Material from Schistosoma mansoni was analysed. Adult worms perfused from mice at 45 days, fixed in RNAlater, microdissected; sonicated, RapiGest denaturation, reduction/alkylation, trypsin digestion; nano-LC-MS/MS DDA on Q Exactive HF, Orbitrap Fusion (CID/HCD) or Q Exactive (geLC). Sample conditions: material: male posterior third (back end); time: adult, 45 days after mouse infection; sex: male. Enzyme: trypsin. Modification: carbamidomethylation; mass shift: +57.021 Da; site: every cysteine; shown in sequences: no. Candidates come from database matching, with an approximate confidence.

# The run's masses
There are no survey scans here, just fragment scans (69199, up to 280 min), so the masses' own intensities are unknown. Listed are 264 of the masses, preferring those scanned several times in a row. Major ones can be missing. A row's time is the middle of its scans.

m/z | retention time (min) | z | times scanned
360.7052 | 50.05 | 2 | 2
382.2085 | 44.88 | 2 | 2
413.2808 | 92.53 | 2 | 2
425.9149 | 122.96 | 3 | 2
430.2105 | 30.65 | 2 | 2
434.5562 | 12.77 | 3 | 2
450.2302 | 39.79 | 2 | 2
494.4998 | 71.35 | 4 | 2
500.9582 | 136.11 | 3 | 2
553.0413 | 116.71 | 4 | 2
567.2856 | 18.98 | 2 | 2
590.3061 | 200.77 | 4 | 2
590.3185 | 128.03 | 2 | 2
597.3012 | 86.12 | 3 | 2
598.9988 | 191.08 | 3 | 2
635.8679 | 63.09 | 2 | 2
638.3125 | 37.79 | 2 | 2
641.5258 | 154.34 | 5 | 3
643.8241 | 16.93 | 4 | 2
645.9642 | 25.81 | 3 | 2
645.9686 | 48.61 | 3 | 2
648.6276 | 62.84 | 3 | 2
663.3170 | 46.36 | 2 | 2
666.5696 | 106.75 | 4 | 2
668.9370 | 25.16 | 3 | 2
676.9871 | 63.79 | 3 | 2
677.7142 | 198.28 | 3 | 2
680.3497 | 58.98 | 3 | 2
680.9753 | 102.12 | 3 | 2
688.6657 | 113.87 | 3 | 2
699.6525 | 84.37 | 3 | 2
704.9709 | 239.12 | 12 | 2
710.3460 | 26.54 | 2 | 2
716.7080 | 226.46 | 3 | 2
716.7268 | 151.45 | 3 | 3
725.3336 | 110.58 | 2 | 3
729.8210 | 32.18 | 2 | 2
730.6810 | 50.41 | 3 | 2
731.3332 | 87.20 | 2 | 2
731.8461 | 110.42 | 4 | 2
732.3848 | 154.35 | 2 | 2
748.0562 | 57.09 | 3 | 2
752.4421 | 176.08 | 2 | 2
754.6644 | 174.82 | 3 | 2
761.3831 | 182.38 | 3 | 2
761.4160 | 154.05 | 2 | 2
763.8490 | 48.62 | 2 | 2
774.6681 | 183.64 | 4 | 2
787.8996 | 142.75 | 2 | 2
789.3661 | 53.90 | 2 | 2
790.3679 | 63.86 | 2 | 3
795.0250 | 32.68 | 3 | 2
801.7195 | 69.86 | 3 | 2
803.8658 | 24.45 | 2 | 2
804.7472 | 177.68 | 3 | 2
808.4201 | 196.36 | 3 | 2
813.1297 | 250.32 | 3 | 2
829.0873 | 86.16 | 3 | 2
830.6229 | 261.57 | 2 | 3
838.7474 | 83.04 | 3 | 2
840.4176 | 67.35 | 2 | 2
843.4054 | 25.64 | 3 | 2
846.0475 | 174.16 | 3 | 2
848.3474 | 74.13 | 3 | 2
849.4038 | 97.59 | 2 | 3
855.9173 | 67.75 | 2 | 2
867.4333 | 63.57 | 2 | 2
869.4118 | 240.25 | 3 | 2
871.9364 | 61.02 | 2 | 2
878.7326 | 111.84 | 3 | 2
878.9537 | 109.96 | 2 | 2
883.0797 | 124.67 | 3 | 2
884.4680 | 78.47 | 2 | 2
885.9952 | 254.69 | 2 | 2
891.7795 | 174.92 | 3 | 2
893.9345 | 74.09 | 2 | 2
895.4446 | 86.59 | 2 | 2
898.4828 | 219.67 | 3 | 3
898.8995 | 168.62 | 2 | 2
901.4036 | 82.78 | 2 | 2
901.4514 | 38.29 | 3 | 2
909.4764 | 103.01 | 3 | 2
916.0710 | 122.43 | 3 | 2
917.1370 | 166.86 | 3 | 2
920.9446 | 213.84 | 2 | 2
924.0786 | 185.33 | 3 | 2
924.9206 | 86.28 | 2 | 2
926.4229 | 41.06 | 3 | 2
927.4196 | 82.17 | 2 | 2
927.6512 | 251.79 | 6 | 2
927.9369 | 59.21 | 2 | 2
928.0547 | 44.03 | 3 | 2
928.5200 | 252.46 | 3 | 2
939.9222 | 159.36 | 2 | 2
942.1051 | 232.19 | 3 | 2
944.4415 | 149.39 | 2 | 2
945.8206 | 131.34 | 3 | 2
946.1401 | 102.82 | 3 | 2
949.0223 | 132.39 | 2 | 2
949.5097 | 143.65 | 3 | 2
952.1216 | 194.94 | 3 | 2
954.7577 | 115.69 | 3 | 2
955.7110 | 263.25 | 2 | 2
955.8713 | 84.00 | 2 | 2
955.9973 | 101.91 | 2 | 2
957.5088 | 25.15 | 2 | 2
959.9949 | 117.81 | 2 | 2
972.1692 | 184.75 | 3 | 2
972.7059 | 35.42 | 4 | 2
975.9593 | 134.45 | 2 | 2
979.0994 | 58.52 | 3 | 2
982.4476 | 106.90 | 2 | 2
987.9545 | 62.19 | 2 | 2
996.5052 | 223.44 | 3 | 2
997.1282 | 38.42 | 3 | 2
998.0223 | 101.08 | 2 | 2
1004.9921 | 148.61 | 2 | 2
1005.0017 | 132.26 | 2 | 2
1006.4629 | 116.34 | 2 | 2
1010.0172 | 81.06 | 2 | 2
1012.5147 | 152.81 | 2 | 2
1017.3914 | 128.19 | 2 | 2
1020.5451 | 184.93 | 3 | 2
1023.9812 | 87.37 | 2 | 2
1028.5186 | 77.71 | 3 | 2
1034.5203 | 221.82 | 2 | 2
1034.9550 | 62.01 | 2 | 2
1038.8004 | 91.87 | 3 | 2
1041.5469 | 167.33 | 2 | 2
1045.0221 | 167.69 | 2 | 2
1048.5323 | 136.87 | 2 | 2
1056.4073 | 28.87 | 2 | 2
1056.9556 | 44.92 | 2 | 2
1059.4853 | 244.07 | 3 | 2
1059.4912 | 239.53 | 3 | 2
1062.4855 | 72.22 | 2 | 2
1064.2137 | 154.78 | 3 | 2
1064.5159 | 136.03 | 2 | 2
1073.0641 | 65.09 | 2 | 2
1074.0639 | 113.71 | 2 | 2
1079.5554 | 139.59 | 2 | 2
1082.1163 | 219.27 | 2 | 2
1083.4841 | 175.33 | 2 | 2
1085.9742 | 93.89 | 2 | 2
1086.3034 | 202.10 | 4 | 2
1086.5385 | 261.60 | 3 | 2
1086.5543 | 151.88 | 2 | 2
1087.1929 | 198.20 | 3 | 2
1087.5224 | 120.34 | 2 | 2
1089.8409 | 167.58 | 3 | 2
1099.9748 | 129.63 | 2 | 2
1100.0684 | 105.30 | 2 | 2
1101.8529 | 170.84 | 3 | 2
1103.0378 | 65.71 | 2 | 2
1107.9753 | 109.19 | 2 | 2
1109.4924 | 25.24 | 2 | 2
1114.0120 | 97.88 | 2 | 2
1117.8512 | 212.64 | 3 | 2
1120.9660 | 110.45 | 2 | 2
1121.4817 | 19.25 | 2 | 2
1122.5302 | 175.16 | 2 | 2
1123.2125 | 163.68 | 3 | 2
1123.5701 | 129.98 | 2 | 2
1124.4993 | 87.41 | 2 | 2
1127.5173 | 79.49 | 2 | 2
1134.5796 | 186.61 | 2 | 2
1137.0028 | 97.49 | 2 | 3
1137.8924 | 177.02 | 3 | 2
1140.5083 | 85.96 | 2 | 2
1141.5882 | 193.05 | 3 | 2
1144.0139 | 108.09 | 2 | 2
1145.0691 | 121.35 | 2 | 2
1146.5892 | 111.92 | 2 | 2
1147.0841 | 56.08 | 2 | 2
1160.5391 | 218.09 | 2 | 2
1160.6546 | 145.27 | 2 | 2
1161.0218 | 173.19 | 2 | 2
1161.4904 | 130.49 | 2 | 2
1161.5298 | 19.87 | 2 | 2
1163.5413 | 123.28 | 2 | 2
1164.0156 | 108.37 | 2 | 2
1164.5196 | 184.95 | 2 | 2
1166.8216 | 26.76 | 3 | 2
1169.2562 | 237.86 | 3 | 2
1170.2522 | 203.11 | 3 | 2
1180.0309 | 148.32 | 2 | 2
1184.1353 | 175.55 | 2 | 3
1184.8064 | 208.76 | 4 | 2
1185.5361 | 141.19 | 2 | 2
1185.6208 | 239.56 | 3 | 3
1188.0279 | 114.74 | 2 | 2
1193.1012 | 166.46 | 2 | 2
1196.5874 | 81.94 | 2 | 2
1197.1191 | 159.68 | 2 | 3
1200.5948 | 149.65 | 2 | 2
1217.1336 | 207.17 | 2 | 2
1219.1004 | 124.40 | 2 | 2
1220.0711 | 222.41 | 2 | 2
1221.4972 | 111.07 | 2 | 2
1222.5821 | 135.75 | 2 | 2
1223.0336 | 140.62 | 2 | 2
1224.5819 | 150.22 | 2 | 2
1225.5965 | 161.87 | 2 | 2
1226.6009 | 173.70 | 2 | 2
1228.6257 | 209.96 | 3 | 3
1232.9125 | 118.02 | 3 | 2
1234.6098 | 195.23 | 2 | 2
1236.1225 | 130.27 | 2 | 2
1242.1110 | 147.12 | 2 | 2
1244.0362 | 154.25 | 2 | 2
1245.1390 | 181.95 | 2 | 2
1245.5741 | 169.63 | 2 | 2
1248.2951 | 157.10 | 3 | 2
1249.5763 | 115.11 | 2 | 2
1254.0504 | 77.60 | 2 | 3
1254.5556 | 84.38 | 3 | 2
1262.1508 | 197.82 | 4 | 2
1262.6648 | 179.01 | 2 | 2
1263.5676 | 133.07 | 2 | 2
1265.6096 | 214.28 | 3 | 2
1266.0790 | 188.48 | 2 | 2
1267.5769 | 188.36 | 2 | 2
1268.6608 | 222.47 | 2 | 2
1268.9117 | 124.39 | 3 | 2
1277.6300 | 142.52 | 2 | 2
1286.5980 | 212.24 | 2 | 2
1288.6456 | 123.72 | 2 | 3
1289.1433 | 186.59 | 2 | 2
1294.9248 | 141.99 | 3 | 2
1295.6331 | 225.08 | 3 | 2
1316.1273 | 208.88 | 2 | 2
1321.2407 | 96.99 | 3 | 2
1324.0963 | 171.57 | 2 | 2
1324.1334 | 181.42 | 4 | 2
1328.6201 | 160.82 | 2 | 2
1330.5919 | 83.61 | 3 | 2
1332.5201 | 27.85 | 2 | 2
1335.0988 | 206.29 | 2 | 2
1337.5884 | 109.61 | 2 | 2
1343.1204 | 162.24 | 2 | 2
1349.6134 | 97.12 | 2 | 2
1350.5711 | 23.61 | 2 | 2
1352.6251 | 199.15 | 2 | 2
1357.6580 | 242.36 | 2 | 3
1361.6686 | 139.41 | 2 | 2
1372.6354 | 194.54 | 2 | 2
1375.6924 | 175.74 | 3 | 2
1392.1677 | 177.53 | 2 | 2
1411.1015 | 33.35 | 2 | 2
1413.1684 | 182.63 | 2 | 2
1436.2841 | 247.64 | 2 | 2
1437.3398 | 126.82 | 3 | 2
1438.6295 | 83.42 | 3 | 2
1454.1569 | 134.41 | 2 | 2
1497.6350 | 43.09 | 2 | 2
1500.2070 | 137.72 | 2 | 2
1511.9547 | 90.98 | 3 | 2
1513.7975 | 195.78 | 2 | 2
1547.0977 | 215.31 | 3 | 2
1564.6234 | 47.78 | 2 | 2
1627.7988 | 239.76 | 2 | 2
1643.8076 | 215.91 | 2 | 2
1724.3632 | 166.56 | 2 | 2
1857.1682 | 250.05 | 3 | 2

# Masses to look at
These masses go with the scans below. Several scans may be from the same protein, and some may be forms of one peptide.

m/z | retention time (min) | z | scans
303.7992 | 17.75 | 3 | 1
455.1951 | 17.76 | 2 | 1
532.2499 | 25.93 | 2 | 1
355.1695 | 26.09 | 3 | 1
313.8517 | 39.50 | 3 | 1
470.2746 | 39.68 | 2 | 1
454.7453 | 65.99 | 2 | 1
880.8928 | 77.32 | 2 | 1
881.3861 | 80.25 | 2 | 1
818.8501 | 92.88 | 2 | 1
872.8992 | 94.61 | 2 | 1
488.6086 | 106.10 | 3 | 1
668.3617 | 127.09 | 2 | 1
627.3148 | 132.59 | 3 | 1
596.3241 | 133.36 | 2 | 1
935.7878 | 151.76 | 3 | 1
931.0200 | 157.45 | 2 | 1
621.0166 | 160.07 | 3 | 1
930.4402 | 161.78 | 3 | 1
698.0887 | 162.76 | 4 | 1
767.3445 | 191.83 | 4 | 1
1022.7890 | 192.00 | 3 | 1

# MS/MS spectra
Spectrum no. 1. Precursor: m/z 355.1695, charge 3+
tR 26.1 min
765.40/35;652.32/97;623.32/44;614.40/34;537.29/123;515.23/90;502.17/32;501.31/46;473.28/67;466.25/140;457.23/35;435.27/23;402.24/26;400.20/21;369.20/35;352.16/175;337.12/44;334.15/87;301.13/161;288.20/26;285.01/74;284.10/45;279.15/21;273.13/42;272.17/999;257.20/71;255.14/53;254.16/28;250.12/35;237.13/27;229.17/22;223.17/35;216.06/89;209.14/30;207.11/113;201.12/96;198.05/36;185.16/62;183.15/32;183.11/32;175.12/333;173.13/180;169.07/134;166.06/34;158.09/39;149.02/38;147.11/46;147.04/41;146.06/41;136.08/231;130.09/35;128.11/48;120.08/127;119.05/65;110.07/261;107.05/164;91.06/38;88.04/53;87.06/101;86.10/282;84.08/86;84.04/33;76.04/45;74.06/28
Peak annotations:
mz,ion
175.12,y(1)
272.17,y(2)
623.32,y(5)
158.09,y(1)-NH3
254.16,y(2)-H2O
255.14,y(2)-NH3
87.06,a(1)
250.12,a(2)
352.16,internal HVD
400.20,internal YHV
515.23,internal YHVD
88.04,immonium D
110.07,immonium H
136.08,immonium Y
Candidate sequences:
* NYYHVDPR (probable)
Protein: Beta-hexosaminidase (G4VHP9)
Another precursor seems to contribute: VTVIDAPGHR (3+), giving b(2) 201.12, y(3) 369.20, y(4) 466.25, y(5) 537.29, y(6) 652.32, y(7) 765.40

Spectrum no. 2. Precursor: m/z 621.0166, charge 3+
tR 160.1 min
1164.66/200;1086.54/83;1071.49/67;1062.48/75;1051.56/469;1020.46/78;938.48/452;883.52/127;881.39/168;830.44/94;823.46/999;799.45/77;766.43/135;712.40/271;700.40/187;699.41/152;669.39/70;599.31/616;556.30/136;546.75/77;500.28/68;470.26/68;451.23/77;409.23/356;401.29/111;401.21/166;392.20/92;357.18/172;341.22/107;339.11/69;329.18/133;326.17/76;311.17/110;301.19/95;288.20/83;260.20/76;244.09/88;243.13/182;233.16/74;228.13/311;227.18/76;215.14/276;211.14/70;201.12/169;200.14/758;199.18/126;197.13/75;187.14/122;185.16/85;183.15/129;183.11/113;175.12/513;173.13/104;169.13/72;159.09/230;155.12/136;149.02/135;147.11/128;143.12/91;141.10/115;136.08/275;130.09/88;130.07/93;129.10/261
Peak annotations:
mz,ion
175.12,y(1)
409.23,y(3)
556.30,y(4)
669.39,y(5)
766.43,y(6)
823.46,y(7)
938.48,y(8)
1051.56,y(9)
1164.66,y(10)
228.13,b(2)
341.22,b(3)
470.26,b(4)
392.20,y(3)-NH3
200.14,a(2)
183.15,internal PL-CO
199.18,internal II-CO
211.14,internal PL
215.14,internal IE-CO
227.18,internal II
243.13,internal IE
244.09,internal EGG
357.18,internal IEGG
Candidate sequences:
* NIIEGGIILDGPLFPHR (secure)
Protein: Beta-hexosaminidase (G4VHP9)

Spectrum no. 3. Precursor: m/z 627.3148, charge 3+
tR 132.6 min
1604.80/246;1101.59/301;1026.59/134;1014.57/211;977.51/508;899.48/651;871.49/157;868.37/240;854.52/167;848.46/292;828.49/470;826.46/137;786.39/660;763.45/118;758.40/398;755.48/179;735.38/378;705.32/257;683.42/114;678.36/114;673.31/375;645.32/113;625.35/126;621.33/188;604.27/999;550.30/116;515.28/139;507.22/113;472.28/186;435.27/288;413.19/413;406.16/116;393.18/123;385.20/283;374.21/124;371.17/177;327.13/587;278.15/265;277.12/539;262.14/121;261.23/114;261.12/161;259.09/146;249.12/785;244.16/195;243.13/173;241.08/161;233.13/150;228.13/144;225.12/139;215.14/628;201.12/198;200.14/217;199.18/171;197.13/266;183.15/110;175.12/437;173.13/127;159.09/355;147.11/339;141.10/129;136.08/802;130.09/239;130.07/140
Peak annotations:
mz,ion
147.11,y(1)
278.15,y(2)
393.18,y(3)
507.22,y(4)
604.27,y(5)
705.32,y(6)
1604.80,y(13)
413.19,b(4)
673.31,b(6)
786.39,b(7)
899.48,b(8)
130.09,y(1)-NH3
261.12,y(2)-NH3
678.36,b(12)-H2O++
735.38,b(13)-H2O++
385.20,a(4)
645.32,a(6)
758.40,a(7)
327.13,internal PND
374.21,internal PYI
136.08,immonium Y
Candidate sequences:
* GAFHPYILIYTPNDMK (probable)
Protein: Beta-hexosaminidase (G4VHP9)

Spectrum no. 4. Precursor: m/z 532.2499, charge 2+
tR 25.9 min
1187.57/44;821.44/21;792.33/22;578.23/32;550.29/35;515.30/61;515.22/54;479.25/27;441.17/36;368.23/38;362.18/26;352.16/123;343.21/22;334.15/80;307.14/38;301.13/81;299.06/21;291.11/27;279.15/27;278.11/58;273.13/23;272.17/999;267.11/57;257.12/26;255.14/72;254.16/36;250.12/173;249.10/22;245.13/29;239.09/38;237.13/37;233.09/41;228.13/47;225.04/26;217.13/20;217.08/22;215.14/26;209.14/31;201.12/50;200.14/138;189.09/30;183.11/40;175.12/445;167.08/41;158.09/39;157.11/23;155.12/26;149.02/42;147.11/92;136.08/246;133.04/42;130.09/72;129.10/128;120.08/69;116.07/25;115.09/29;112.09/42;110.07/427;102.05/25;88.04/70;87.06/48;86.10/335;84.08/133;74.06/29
Peak annotations:
mz,ion
175.12,y(1)
272.17,y(2)
278.11,b(2)
441.17,b(3)
578.23,b(4)
792.33,b(6)
157.11,y(1)-H2O
158.09,y(1)-NH3
254.16,y(2)-H2O
255.14,y(2)-NH3
87.06,a(1)
250.12,a(2)
209.14,internal HV-CO
237.13,internal HV
273.13,internal YH-CO
301.13,internal YH
352.16,internal HVD
515.22,internal YHVD
88.04,immonium D
110.07,immonium H
112.09,immonium R-NH3
136.08,immonium Y
Candidate sequences:
* NYYHVDPR (secure)
Protein: Beta-hexosaminidase (G4VHP9)

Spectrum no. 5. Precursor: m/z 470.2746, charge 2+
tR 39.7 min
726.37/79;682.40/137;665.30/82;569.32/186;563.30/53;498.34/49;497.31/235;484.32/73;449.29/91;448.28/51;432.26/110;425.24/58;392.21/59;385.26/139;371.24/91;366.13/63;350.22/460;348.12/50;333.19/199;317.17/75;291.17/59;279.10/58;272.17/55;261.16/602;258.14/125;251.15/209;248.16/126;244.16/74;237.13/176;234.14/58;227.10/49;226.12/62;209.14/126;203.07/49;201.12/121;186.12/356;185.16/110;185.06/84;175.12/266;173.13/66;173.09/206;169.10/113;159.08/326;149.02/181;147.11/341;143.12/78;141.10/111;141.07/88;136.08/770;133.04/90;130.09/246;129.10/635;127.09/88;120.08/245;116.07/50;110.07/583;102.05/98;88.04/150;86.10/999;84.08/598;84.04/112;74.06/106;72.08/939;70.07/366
Peak annotations:
mz,ion
147.11,y(1)
333.19,y(2)
432.26,y(3)
569.32,y(4)
682.40,y(5)
159.08,b(2)
258.14,b(3)
129.10,y(1)-H2O
130.09,y(1)-NH3
141.07,b(2)-H2O
350.22,internal VIH
449.29,internal VIHV
72.08,immonium V
84.08,immonium K-NH3
86.10,immonium L/I
110.07,immonium H
Candidate sequences:
* SAVIHVWK (secure)
Protein: Beta-hexosaminidase (G4VHP9)

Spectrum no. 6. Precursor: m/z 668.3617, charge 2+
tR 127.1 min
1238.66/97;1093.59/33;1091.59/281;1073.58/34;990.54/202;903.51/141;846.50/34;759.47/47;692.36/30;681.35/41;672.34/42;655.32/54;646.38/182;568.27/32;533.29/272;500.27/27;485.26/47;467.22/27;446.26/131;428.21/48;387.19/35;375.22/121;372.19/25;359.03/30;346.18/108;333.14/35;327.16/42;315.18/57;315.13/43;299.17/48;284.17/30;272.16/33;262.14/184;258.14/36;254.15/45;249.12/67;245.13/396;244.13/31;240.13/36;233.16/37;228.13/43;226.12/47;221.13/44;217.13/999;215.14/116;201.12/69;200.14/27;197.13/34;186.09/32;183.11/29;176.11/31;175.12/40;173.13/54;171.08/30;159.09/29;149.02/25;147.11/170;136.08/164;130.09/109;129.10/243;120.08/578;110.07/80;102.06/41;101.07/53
Peak annotations:
mz,ion
147.11,y(1)
262.14,y(2)
375.22,y(3)
446.26,y(4)
533.29,y(5)
646.38,y(6)
759.47,y(7)
846.50,y(8)
903.51,y(9)
990.54,y(10)
1091.59,y(11)
1238.66,y(12)
245.13,b(2)
346.18,b(3)
129.10,y(1)-H2O
130.09,y(1)-NH3
244.13,y(2)-H2O
315.18,y(6)-NH3++
1073.58,y(11)-H2O
672.34,b(7)-H2O
217.13,a(2)
173.13,internal SI-CO
183.11,internal SI-H2O
201.12,internal SI
221.13,internal FT-CO
240.13,internal GSI-H2O
249.12,internal FT
254.15,internal LSA-H2O
258.14,internal GSI
272.16,internal LSA
333.14,internal TSGS
387.19,internal SALD
120.08,immonium F
Candidate sequences:
* PFTSGSILSALDK (secure)
Protein: Putative four and A half lim domains (A0A3Q0KCF3)

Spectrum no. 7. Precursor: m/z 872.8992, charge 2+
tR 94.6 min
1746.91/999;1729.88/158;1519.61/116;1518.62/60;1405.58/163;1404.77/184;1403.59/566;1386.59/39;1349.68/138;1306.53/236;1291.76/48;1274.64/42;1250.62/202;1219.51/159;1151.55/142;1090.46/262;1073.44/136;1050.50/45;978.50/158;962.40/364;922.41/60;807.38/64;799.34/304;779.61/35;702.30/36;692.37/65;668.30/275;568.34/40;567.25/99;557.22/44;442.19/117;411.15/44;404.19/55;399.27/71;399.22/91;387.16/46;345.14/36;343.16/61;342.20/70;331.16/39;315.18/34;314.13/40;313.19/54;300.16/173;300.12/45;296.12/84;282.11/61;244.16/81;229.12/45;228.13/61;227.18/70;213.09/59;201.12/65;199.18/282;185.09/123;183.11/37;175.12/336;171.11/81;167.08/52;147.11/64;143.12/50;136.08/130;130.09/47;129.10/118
Peak annotations:
mz,ion
175.12,y(1)
404.19,y(3)
567.25,y(4)
668.30,y(5)
799.34,y(6)
962.40,y(7)
1090.46,y(8)
1219.51,y(9)
1306.53,y(10)
1403.59,y(11)
702.30,y(11)++
1518.62,y(12)
227.18,b(2)
342.20,b(3)
387.16,y(3)-NH3
1073.44,y(8)-NH3
1386.59,y(11)-NH3
199.18,a(2)
167.08,internal PS-H2O
185.09,internal PS
201.12,internal ID-CO
213.09,internal DP
229.12,internal ID
282.11,internal DPS-H2O
296.12,internal PSE-H2O
300.12,internal DPS
314.13,internal PSE
345.14,internal SEQ
442.19,internal PSEQ
136.08,immonium Y
Candidate sequences:
* IIDPSEQYMTYNDR (secure)
Protein: Putative four and A half lim domains (A0A3Q0KCF3)

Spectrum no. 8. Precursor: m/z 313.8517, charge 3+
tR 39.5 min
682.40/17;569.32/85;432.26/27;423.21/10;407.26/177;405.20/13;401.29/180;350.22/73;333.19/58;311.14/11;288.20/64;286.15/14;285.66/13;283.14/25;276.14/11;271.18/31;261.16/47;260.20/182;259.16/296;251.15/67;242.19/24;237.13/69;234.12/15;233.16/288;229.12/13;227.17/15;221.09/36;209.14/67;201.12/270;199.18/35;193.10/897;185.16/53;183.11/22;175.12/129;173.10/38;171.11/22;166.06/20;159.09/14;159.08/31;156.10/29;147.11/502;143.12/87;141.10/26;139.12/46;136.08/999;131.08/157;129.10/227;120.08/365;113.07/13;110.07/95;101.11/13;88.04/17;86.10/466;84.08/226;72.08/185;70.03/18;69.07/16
Same neutral mass as scan 5, in a different charge state and at about the same time. Shared peaks include scan 5's b(2), y(1), y(2), y(3), y(4) and y(5).
Peak annotations:
mz,ion
147.11,y(1)
333.19,y(2)
432.26,y(3)
569.32,y(4)
682.40,y(5)
261.16,y(6)+++
159.08,b(2)
129.10,y(1)-H2O
131.08,a(2)
350.22,internal VIH
423.21,internal HVW
72.08,immonium V
84.08,immonium K-NH3
86.10,immonium L/I
101.11,immonium K
110.07,immonium H
159.09,immonium W
Candidate sequences:
* SAVIHVWK (secure)
Protein: Beta-hexosaminidase (G4VHP9)

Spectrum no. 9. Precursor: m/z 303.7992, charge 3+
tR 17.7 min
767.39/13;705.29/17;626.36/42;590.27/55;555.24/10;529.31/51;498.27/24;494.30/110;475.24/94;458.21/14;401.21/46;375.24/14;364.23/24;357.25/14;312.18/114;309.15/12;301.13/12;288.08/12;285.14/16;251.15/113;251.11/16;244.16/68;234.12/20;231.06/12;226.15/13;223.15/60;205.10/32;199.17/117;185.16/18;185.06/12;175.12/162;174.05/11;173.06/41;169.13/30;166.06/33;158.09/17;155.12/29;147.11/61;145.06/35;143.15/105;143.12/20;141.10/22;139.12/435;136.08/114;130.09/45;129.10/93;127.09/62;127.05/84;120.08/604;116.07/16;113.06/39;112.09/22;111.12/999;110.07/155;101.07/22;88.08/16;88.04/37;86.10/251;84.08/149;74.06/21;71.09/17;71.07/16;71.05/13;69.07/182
Peak annotations:
mz,ion
175.12,y(1)
312.18,y(2)
475.24,y(3)
590.27,y(4)
705.29,y(5)
158.09,y(1)-NH3
458.21,y(3)-NH3
288.08,internal GDD
88.04,immonium D
110.07,immonium H
112.09,immonium R-NH3
120.08,immonium F
136.08,immonium Y
Candidate sequences:
* FGDDYHR (secure)
Protein: Beta-hexosaminidase (G4VHP9)

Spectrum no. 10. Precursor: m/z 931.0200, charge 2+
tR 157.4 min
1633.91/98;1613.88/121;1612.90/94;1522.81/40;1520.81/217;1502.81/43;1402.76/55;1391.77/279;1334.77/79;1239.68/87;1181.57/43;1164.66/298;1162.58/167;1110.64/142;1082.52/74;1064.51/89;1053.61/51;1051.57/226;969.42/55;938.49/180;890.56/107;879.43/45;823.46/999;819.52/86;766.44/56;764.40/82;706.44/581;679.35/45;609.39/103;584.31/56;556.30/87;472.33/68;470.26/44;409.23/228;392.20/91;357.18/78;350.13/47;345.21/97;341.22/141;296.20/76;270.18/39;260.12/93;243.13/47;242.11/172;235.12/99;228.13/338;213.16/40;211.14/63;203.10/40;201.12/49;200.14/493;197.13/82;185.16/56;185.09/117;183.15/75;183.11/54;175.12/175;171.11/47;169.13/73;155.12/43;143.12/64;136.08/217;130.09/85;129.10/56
Same neutral mass as scan 2, at another charge, but 3 min earlier. Recurring here: scan 2's y(1), y(3), y(4), y(6), y(7), y(8), y(9) and y(10).
Peak annotations:
mz,ion
175.12,y(1)
409.23,y(3)
556.30,y(4)
766.44,y(6)
823.46,y(7)
938.49,y(8)
1051.57,y(9)
1164.66,y(10)
1391.77,y(13)
1520.81,y(14)
1633.91,y(15)
228.13,b(2)
341.22,b(3)
470.26,b(4)
584.31,b(6)
392.20,y(3)-NH3
1502.81,y(14)-H2O
200.14,a(2)
143.12,internal GI-CO
171.11,internal GI
183.15,internal PL-CO
211.14,internal PL
235.12,internal PH
243.13,internal IE
357.18,internal IEGG
Candidate sequences:
* NIIEGGIILDGPLFPHR (secure)
Protein: Beta-hexosaminidase (G4VHP9)

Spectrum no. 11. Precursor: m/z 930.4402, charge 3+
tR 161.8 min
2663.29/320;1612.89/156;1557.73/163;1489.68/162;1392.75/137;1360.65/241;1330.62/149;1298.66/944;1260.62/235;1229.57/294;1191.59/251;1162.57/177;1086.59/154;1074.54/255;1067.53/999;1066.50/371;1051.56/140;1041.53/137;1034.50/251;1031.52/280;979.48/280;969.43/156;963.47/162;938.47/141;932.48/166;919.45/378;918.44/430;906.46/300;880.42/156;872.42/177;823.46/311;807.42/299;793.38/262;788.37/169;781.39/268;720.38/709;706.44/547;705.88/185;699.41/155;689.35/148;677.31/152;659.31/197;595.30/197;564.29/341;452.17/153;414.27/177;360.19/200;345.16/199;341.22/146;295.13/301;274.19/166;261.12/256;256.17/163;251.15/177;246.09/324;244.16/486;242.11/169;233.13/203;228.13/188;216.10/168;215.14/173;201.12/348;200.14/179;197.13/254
Peak annotations:
mz,ion
244.16,y(2)
807.42,y(7)
1067.53,y(9)
246.09,b(2)
345.16,b(3)
595.30,b(5)
781.39,b(6)
918.44,b(7)
1031.52,b(8)
1360.65,b(11)
788.37,b(13)++
1557.73,b(13)-H2O
360.19,internal PYV
677.31,internal PYVSET
Candidate sequences:
* MNVLHWHIVDDQSFPYVSETFPK (probable)
Protein: Beta-hexosaminidase (G4VHP9)

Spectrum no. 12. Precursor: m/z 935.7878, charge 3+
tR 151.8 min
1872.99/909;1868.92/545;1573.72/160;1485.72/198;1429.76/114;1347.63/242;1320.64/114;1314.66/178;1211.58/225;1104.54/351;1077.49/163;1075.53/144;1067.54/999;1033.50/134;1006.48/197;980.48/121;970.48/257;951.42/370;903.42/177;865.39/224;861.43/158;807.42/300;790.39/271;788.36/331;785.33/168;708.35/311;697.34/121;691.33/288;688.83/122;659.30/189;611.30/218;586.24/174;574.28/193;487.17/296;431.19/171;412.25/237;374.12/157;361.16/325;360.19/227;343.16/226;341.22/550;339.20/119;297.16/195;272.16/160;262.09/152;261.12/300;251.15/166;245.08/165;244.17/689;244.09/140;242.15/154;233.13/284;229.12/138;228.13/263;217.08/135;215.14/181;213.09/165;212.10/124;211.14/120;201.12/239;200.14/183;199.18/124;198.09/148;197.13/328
Relative to scan 11, this peptide measures about 16.04 Da heavier. Recurring here: scan 11's y(2), y(7) and y(9).
Peak annotations:
mz,ion
244.17,y(2)
708.35,y(6)
807.42,y(7)
970.48,y(8)
1067.54,y(9)
262.09,b(2)
361.16,b(3)
611.30,b(5)
688.83,b(11)++
691.33,y(6)-NH3
790.39,y(7)-NH3
1320.64,y(22)-H2O++
198.09,b(2)-CH4SO
297.16,b(3)-CH4SO
1573.72,b(13)-H2O
360.19,internal PYV
574.28,internal LHWH
Candidate sequences:
* M(ox)NVLHWHIVDDQSFPYVSETFPK (probable)
Protein: Beta-hexosaminidase (G4VHP9)

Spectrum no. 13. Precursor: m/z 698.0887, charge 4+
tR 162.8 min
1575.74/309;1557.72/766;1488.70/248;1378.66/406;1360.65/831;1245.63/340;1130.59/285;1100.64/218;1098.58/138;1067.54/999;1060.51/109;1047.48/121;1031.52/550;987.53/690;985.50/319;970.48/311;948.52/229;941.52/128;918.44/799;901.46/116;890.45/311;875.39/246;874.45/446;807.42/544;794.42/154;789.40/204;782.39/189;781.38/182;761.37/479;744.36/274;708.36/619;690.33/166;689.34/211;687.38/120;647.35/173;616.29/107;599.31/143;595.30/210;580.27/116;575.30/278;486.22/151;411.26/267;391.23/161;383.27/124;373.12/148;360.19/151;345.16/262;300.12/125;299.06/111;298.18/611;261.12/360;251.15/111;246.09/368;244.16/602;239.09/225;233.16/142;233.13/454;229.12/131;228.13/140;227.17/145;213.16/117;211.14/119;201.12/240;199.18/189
Same neutral mass as scan 11, at another charge. The peaks in common include that scan's b(5), b(6), b(7), b(8), b(11), y(2), y(7) and y(9).
Peak annotations:
mz,ion
244.16,y(2)
391.23,y(3)
708.36,y(6)
807.42,y(7)
970.48,y(8)
1067.54,y(9)
246.09,b(2)
345.16,b(3)
595.30,b(5)
781.38,b(6)
918.44,b(7)
1031.52,b(8)
1130.59,b(9)
1360.65,b(11)
1488.70,b(12)
1575.74,b(13)
1557.72,b(13)-H2O
890.45,a(7)
213.16,internal VL
233.13,internal PY-CO
251.15,internal LH
261.12,internal PY
360.19,internal PYV
Candidate sequences:
* MNVLHWHIVDDQSFPYVSETFPK (secure)
Protein: Beta-hexosaminidase (G4VHP9)

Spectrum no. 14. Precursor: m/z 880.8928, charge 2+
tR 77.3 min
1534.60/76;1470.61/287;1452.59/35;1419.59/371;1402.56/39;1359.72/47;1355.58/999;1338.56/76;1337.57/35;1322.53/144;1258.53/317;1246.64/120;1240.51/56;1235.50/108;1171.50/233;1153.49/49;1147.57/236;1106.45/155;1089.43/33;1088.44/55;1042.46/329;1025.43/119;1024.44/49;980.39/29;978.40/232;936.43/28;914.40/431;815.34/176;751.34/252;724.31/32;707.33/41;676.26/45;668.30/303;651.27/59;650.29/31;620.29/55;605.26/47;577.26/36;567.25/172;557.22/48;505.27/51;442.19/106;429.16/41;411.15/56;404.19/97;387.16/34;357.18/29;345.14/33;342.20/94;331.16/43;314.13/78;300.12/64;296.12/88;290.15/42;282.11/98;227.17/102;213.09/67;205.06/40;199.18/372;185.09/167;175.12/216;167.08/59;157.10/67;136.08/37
Compared with scan 7, this peptide measures about 15.99 Da heavier. The peaks in common include that scan's b(2), b(3), y(1), y(3), y(4) and y(5). Moved by the same mass: that scan's y(6) to 815.34, y(7) to 978.40, y(8) to 1106.45, y(9) to 1235.50, y(10) to 1322.53.
Peak annotations:
mz,ion
175.12,y(1)
290.15,y(2)
404.19,y(3)
567.25,y(4)
668.30,y(5)
815.34,y(6)
978.40,y(7)
1106.45,y(8)
1235.50,y(9)
1322.53,y(10)
1419.59,y(11)
1534.60,y(12)
227.17,b(2)
342.20,b(3)
387.16,y(3)-NH3
650.29,y(5)-H2O
651.27,y(5)-NH3
751.34,y(6)-CH4SO
914.40,y(7)-CH4SO
1042.46,y(8)-CH4SO
1088.44,y(8)-H2O
1089.43,y(8)-NH3
1171.50,y(9)-CH4SO
1258.53,y(10)-CH4SO
1355.58,y(11)-CH4SO
1402.56,y(11)-NH3
1470.61,y(12)-CH4SO
199.18,a(2)
282.11,internal DPS-H2O
296.12,internal PSE-H2O
300.12,internal DPS
314.13,internal PSE
345.14,internal SEQ
429.16,internal DPSE
442.19,internal PSEQ
605.26,internal PSEQY
136.08,immonium Y
Candidate sequences:
* IIDPSEQYM(ox)TYNDR (secure)
Protein: Putative four and A half lim domains (A0A3Q0KCF3)

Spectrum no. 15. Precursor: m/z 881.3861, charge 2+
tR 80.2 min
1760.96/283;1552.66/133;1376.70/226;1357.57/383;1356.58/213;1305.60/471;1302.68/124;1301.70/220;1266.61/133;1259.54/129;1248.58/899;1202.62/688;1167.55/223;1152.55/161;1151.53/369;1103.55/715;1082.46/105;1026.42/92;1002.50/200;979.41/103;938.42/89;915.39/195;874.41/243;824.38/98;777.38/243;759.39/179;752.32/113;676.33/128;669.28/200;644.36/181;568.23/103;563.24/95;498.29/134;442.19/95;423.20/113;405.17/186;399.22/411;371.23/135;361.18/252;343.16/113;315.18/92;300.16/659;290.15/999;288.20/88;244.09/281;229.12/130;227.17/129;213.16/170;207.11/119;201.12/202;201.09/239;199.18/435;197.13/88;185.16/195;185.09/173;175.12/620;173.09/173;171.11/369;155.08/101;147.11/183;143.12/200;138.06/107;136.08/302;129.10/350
Relative to scan 14, this peptide measures about 0.99 Da heavier. The peaks in common include scan 14's b(2), y(1) and y(2). Shifted by that mass: scan 14's y(3) to 405.17, y(4) to 568.23, y(5) to 669.28.
Peak annotations:
mz,ion
175.12,y(1)
290.15,y(2)
405.17,y(3)
568.23,y(4)
669.28,y(5)
227.17,b(2)
752.32,y(6)-CH4SO
199.18,a(2)
136.08,immonium Y
Candidate sequences:
* IIDPSEQYM(ox)TYN(deam)DR (favoured)
* IIDP(ox)SEQYMTYN(deam)DR (outside chance)
Same sequence; the site is what is uncertain.
Protein: Putative four and A half lim domains (A0A3Q0KCF3), if the peptide is right

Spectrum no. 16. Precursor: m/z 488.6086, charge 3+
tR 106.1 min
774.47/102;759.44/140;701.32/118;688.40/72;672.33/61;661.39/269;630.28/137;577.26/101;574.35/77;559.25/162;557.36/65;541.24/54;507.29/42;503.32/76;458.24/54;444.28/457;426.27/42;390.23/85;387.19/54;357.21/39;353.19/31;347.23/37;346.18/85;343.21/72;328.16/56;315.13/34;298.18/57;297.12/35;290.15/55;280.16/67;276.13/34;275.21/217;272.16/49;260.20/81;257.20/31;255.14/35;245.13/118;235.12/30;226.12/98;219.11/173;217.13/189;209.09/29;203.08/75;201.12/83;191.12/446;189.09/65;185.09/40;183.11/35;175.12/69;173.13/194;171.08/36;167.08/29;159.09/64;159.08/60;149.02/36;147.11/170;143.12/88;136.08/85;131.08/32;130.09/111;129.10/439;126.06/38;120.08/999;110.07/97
Against scan 6, this peptide measures about 128.10 Da heavier. Shared peaks include scan 6's b(2), b(3) and y(1). Moved by the same mass: that scan's y(2) to 390.23 (y(3) here), y(3) to 503.32 (y(4) here), y(4) to 574.35 (y(5) here), y(5) to 661.39 (y(6) here), y(6) to 774.47 (y(7) here).
Peak annotations:
mz,ion
147.11,y(1)
275.21,y(2)
390.23,y(3)
503.32,y(4)
574.35,y(5)
661.39,y(6)
774.47,y(7)
444.28,y(8)++
245.13,b(2)
346.18,b(3)
577.26,b(6)
129.10,y(1)-H2O
130.09,y(1)-NH3
257.20,y(2)-H2O
328.16,b(3)-H2O
559.25,b(6)-H2O
672.33,b(7)-H2O
217.13,a(2)
131.08,internal SA-CO
159.08,internal SA
171.08,internal TS-H2O
173.13,internal SI-CO
183.11,internal SI-H2O
189.09,internal TS
201.12,internal SI
272.16,internal LSA
357.21,internal LDK
387.19,internal SALD
120.08,immonium F
Candidate sequences:
* PFTSGSILSALDKK (secure)
Protein: Putative four and A half lim domains (A0A3Q0KCF3)

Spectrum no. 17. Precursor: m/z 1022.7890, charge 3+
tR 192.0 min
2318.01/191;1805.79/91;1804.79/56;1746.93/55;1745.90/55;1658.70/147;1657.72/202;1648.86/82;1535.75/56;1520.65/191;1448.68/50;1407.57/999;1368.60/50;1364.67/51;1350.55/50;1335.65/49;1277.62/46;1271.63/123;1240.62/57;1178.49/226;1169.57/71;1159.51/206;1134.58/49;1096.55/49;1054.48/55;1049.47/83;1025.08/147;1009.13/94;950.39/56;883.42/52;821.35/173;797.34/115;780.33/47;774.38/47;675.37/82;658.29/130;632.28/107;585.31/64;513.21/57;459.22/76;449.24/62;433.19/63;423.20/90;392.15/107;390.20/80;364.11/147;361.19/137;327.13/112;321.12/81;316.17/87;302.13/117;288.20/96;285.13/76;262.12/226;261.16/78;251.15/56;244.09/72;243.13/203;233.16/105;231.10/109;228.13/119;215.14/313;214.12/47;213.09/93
Peak annotations:
mz,ion
658.29,y(4)
821.35,y(5)
950.39,y(6)
1049.47,y(7)
1178.49,y(8)
1350.55,y(10)
1407.57,y(11)
1520.65,y(12)
1657.72,y(13)
1804.79,y(14)
243.13,b(2)
390.20,b(3)
585.31,b(5)-H2O
215.14,a(2)
228.13,internal LGG
327.13,internal PDN
361.19,internal FNV
459.22,internal VFPD
513.21,internal PDNW
797.34,internal PDNWFH
1805.79,y(14) iso1
Candidate sequences:
* ELFNVFPDNWFHLGGDEVEYHCWR (secure)
Protein: Beta-hexosaminidase (G4VHP9)

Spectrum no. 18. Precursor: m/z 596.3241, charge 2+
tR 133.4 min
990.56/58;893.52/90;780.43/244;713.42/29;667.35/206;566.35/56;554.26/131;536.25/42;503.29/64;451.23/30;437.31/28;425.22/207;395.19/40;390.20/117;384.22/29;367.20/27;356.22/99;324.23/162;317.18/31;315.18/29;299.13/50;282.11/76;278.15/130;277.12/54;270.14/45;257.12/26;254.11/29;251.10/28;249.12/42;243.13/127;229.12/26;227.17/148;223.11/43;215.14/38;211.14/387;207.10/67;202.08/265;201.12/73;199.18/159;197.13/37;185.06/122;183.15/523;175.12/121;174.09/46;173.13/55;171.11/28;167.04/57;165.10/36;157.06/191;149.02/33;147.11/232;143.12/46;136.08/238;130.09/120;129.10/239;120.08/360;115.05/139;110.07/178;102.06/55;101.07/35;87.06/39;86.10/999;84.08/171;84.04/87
Peak annotations:
mz,ion
147.11,y(1)
278.15,y(2)
425.22,y(3)
554.26,y(4)
667.35,y(5)
780.43,y(6)
893.52,y(7)
990.56,y(8)
202.08,b(2)
299.13,b(3)
129.10,y(1)-H2O
130.09,y(1)-NH3
536.25,y(4)-H2O
185.06,b(2)-NH3
282.11,b(3)-NH3
395.19,b(4)-NH3
174.09,a(2)
183.15,internal PL-CO
199.18,internal LI-CO
211.14,internal PL
215.14,internal IE-CO
227.17,internal LI
243.13,internal IE
249.12,internal EF-CO
277.12,internal EF
324.23,internal PLI
356.22,internal IIE
390.20,internal IEF
437.31,internal PLII
503.29,internal IIEF
566.35,internal PLIIE
713.42,internal PLIIEF
84.04,immonium E-H2O
84.08,immonium K-NH3
86.10,immonium L/I
87.06,immonium N
102.06,immonium E
120.08,immonium F
Candidate sequences:
* SNPLIIEFMK (secure)
Protein: Beta-hexosaminidase (G4VHP9)

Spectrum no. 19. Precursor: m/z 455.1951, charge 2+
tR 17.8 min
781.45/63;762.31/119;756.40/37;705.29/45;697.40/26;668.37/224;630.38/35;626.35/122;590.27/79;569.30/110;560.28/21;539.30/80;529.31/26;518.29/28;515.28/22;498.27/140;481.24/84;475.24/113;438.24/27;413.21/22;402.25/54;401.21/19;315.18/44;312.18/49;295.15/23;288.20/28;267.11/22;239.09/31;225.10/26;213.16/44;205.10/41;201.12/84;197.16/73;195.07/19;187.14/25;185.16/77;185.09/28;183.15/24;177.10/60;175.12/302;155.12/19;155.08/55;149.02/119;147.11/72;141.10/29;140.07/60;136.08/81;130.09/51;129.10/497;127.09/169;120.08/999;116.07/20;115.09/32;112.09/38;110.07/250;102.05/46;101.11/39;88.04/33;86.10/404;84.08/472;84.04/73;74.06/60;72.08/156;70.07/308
Same neutral mass as scan 9, at another charge and at about the same time. The peaks in common include scan 9's y(1), y(2), y(3), y(4) and y(5).
Peak annotations:
mz,ion
175.12,y(1)
312.18,y(2)
475.24,y(3)
590.27,y(4)
705.29,y(5)
762.31,y(6)
205.10,b(2)
295.15,y(2)-NH3
177.10,a(2)
88.04,immonium D
110.07,immonium H
112.09,immonium R-NH3
120.08,immonium F
136.08,immonium Y
Candidate sequences:
* FGDDYHR (secure)
Protein: Beta-hexosaminidase (G4VHP9)

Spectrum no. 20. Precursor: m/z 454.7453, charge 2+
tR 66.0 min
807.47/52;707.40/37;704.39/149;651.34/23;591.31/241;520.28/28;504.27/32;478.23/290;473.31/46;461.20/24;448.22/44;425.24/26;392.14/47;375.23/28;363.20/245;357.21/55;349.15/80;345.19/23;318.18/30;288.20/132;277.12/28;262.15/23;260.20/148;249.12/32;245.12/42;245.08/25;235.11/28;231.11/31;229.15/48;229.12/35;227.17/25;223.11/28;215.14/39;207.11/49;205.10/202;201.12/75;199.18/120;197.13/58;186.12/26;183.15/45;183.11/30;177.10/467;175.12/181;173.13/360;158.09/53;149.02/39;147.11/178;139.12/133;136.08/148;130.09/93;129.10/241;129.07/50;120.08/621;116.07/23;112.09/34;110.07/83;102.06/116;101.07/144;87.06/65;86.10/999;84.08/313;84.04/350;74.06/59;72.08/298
Peak annotations:
mz,ion
175.12,y(1)
262.15,y(2)
363.20,y(3)
478.23,y(4)
591.31,y(5)
704.39,y(6)
205.10,b(2)
318.18,b(3)
158.09,y(1)-NH3
245.12,y(2)-NH3
345.19,y(3)-H2O
461.20,y(4)-NH3
177.10,a(2)
199.18,internal LI-CO
201.12,internal ID-CO
227.17,internal LI
229.12,internal ID
74.06,immonium T
86.10,immonium L/I
112.09,immonium R-NH3
120.08,immonium F
Candidate sequences:
* GFLIDTSR (secure)
Protein: Beta-hexosaminidase (G4VHP9)
Another precursor seems to contribute: KVEVQEFEDIK (3+), giving y(1) 147.11, y(2) 260.20, b(3) 357.21, y(3) 375.23, y(4) 504.27, y(5) 651.34

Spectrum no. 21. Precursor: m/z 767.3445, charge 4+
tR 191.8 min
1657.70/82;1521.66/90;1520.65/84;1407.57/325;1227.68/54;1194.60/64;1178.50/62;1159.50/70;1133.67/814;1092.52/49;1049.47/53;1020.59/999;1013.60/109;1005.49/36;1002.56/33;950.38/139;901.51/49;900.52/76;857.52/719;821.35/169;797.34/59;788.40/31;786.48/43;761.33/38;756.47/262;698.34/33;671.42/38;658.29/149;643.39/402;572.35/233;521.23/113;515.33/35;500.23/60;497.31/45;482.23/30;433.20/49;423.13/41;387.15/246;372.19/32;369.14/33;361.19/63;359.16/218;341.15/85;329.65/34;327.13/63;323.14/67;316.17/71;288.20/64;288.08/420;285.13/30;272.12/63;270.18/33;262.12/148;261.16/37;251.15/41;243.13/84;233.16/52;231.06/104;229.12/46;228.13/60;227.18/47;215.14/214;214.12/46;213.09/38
The same neutral mass as scan 17, at another charge and at about the same time. Recurring here: scan 17's y(4), y(5), y(6), y(7), y(8), y(11), y(12) and y(13).
Peak annotations:
mz,ion
361.19,y(2)
521.23,y(3)
658.29,y(4)
329.65,y(4)++
821.35,y(5)
950.38,y(6)
1049.47,y(7)
1178.50,y(8)
1407.57,y(11)
1520.65,y(12)
1657.70,y(13)
243.13,b(2)
372.19,b(3)-H2O
215.14,a(2)
1521.66,y(12) iso1
Candidate sequences:
* ELFNVFPDNWFHLGGDEVEYHCWR (probable)
Protein: Beta-hexosaminidase (G4VHP9)

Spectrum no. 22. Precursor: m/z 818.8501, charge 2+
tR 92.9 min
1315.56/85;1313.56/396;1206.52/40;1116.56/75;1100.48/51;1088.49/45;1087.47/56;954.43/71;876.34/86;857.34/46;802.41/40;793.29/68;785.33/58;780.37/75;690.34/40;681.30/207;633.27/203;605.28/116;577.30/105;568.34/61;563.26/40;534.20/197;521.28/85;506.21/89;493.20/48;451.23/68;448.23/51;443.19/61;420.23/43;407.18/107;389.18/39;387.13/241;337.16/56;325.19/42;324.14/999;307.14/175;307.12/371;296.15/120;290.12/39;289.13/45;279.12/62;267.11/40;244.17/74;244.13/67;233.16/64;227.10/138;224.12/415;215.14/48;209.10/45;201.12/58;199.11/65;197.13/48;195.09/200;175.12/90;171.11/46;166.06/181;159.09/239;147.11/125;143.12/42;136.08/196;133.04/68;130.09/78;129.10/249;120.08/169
Peak annotations:
mz,ion
147.11,y(1)
307.14,y(2)
420.23,y(3)
521.28,y(4)
681.30,y(5)
780.37,y(6)
1087.47,y(8)
1313.56,y(10)
324.14,b(2)
857.34,b(6)
129.10,y(1)-H2O
130.09,y(1)-NH3
289.13,y(2)-H2O
290.12,y(2)-NH3
296.15,a(2)
387.13,internal PEC
534.20,internal PECF
633.27,internal PECFV
120.08,immonium F
133.04,immonium C(cam)
159.09,immonium W
Candidate sequences:
* WHPECFVCTICK (probable)
Protein: Putative four and A half lim domains (A0A3Q0KCF3)

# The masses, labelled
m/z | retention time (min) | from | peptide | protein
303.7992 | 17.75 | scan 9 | FGDDYHR | Beta-hexosaminidase (G4VHP9)
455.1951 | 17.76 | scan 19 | FGDDYHR | Beta-hexosaminidase (G4VHP9)
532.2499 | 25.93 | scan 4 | NYYHVDPR | Beta-hexosaminidase (G4VHP9)
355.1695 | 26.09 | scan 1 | NYYHVDPR | Beta-hexosaminidase (G4VHP9)
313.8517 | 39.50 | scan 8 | SAVIHVWK | Beta-hexosaminidase (G4VHP9)
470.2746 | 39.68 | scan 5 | SAVIHVWK | Beta-hexosaminidase (G4VHP9)
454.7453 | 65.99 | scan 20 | GFLIDTSR | Beta-hexosaminidase (G4VHP9)
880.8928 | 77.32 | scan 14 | IIDPSEQYM(ox)TYNDR | Putative four and A half lim domains (A0A3Q0KCF3)
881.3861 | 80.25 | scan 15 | IIDPSEQYM(ox)TYN(deam)DR (uncertain) | Putative four and A half lim domains (A0A3Q0KCF3), if the peptide is right
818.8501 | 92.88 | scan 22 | WHPECFVCTICK | Putative four and A half lim domains (A0A3Q0KCF3)
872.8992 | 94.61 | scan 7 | IIDPSEQYMTYNDR | Putative four and A half lim domains (A0A3Q0KCF3)
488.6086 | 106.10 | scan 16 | PFTSGSILSALDKK | Putative four and A half lim domains (A0A3Q0KCF3)
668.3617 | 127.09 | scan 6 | PFTSGSILSALDK | Putative four and A half lim domains (A0A3Q0KCF3)
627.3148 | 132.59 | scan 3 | GAFHPYILIYTPNDMK | Beta-hexosaminidase (G4VHP9)
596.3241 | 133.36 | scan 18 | SNPLIIEFMK | Beta-hexosaminidase (G4VHP9)
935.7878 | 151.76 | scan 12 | M(ox)NVLHWHIVDDQSFPYVSETFPK | Beta-hexosaminidase (G4VHP9)
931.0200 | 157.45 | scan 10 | NIIEGGIILDGPLFPHR | Beta-hexosaminidase (G4VHP9)
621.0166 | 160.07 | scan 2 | NIIEGGIILDGPLFPHR | Beta-hexosaminidase (G4VHP9)
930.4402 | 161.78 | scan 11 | MNVLHWHIVDDQSFPYVSETFPK | Beta-hexosaminidase (G4VHP9)
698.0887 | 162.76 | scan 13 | MNVLHWHIVDDQSFPYVSETFPK | Beta-hexosaminidase (G4VHP9)
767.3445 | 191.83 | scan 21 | ELFNVFPDNWFHLGGDEVEYHCWR | Beta-hexosaminidase (G4VHP9)
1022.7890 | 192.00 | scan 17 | ELFNVFPDNWFHLGGDEVEYHCWR | Beta-hexosaminidase (G4VHP9)

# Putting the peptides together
- Scans 1, 2, 3, 4, 5, 8, 9, 10, 11, 12, 13, 17, 18, 19, 20 and 21: 9 peptides of Beta-hexosaminidase (G4VHP9). These scans cover residues 152-176, 196-218, 223-238, 305-338, 342-348, 389-396 and 433-440 of its 524 residues.
- Scans 6, 7, 14, 16 and 22: 4 peptides of Putative four and A half lim domains (A0A3Q0KCF3). These scans cover residues 12-37 and 72-85 of its 119 residues. Scan 15 may belong here too.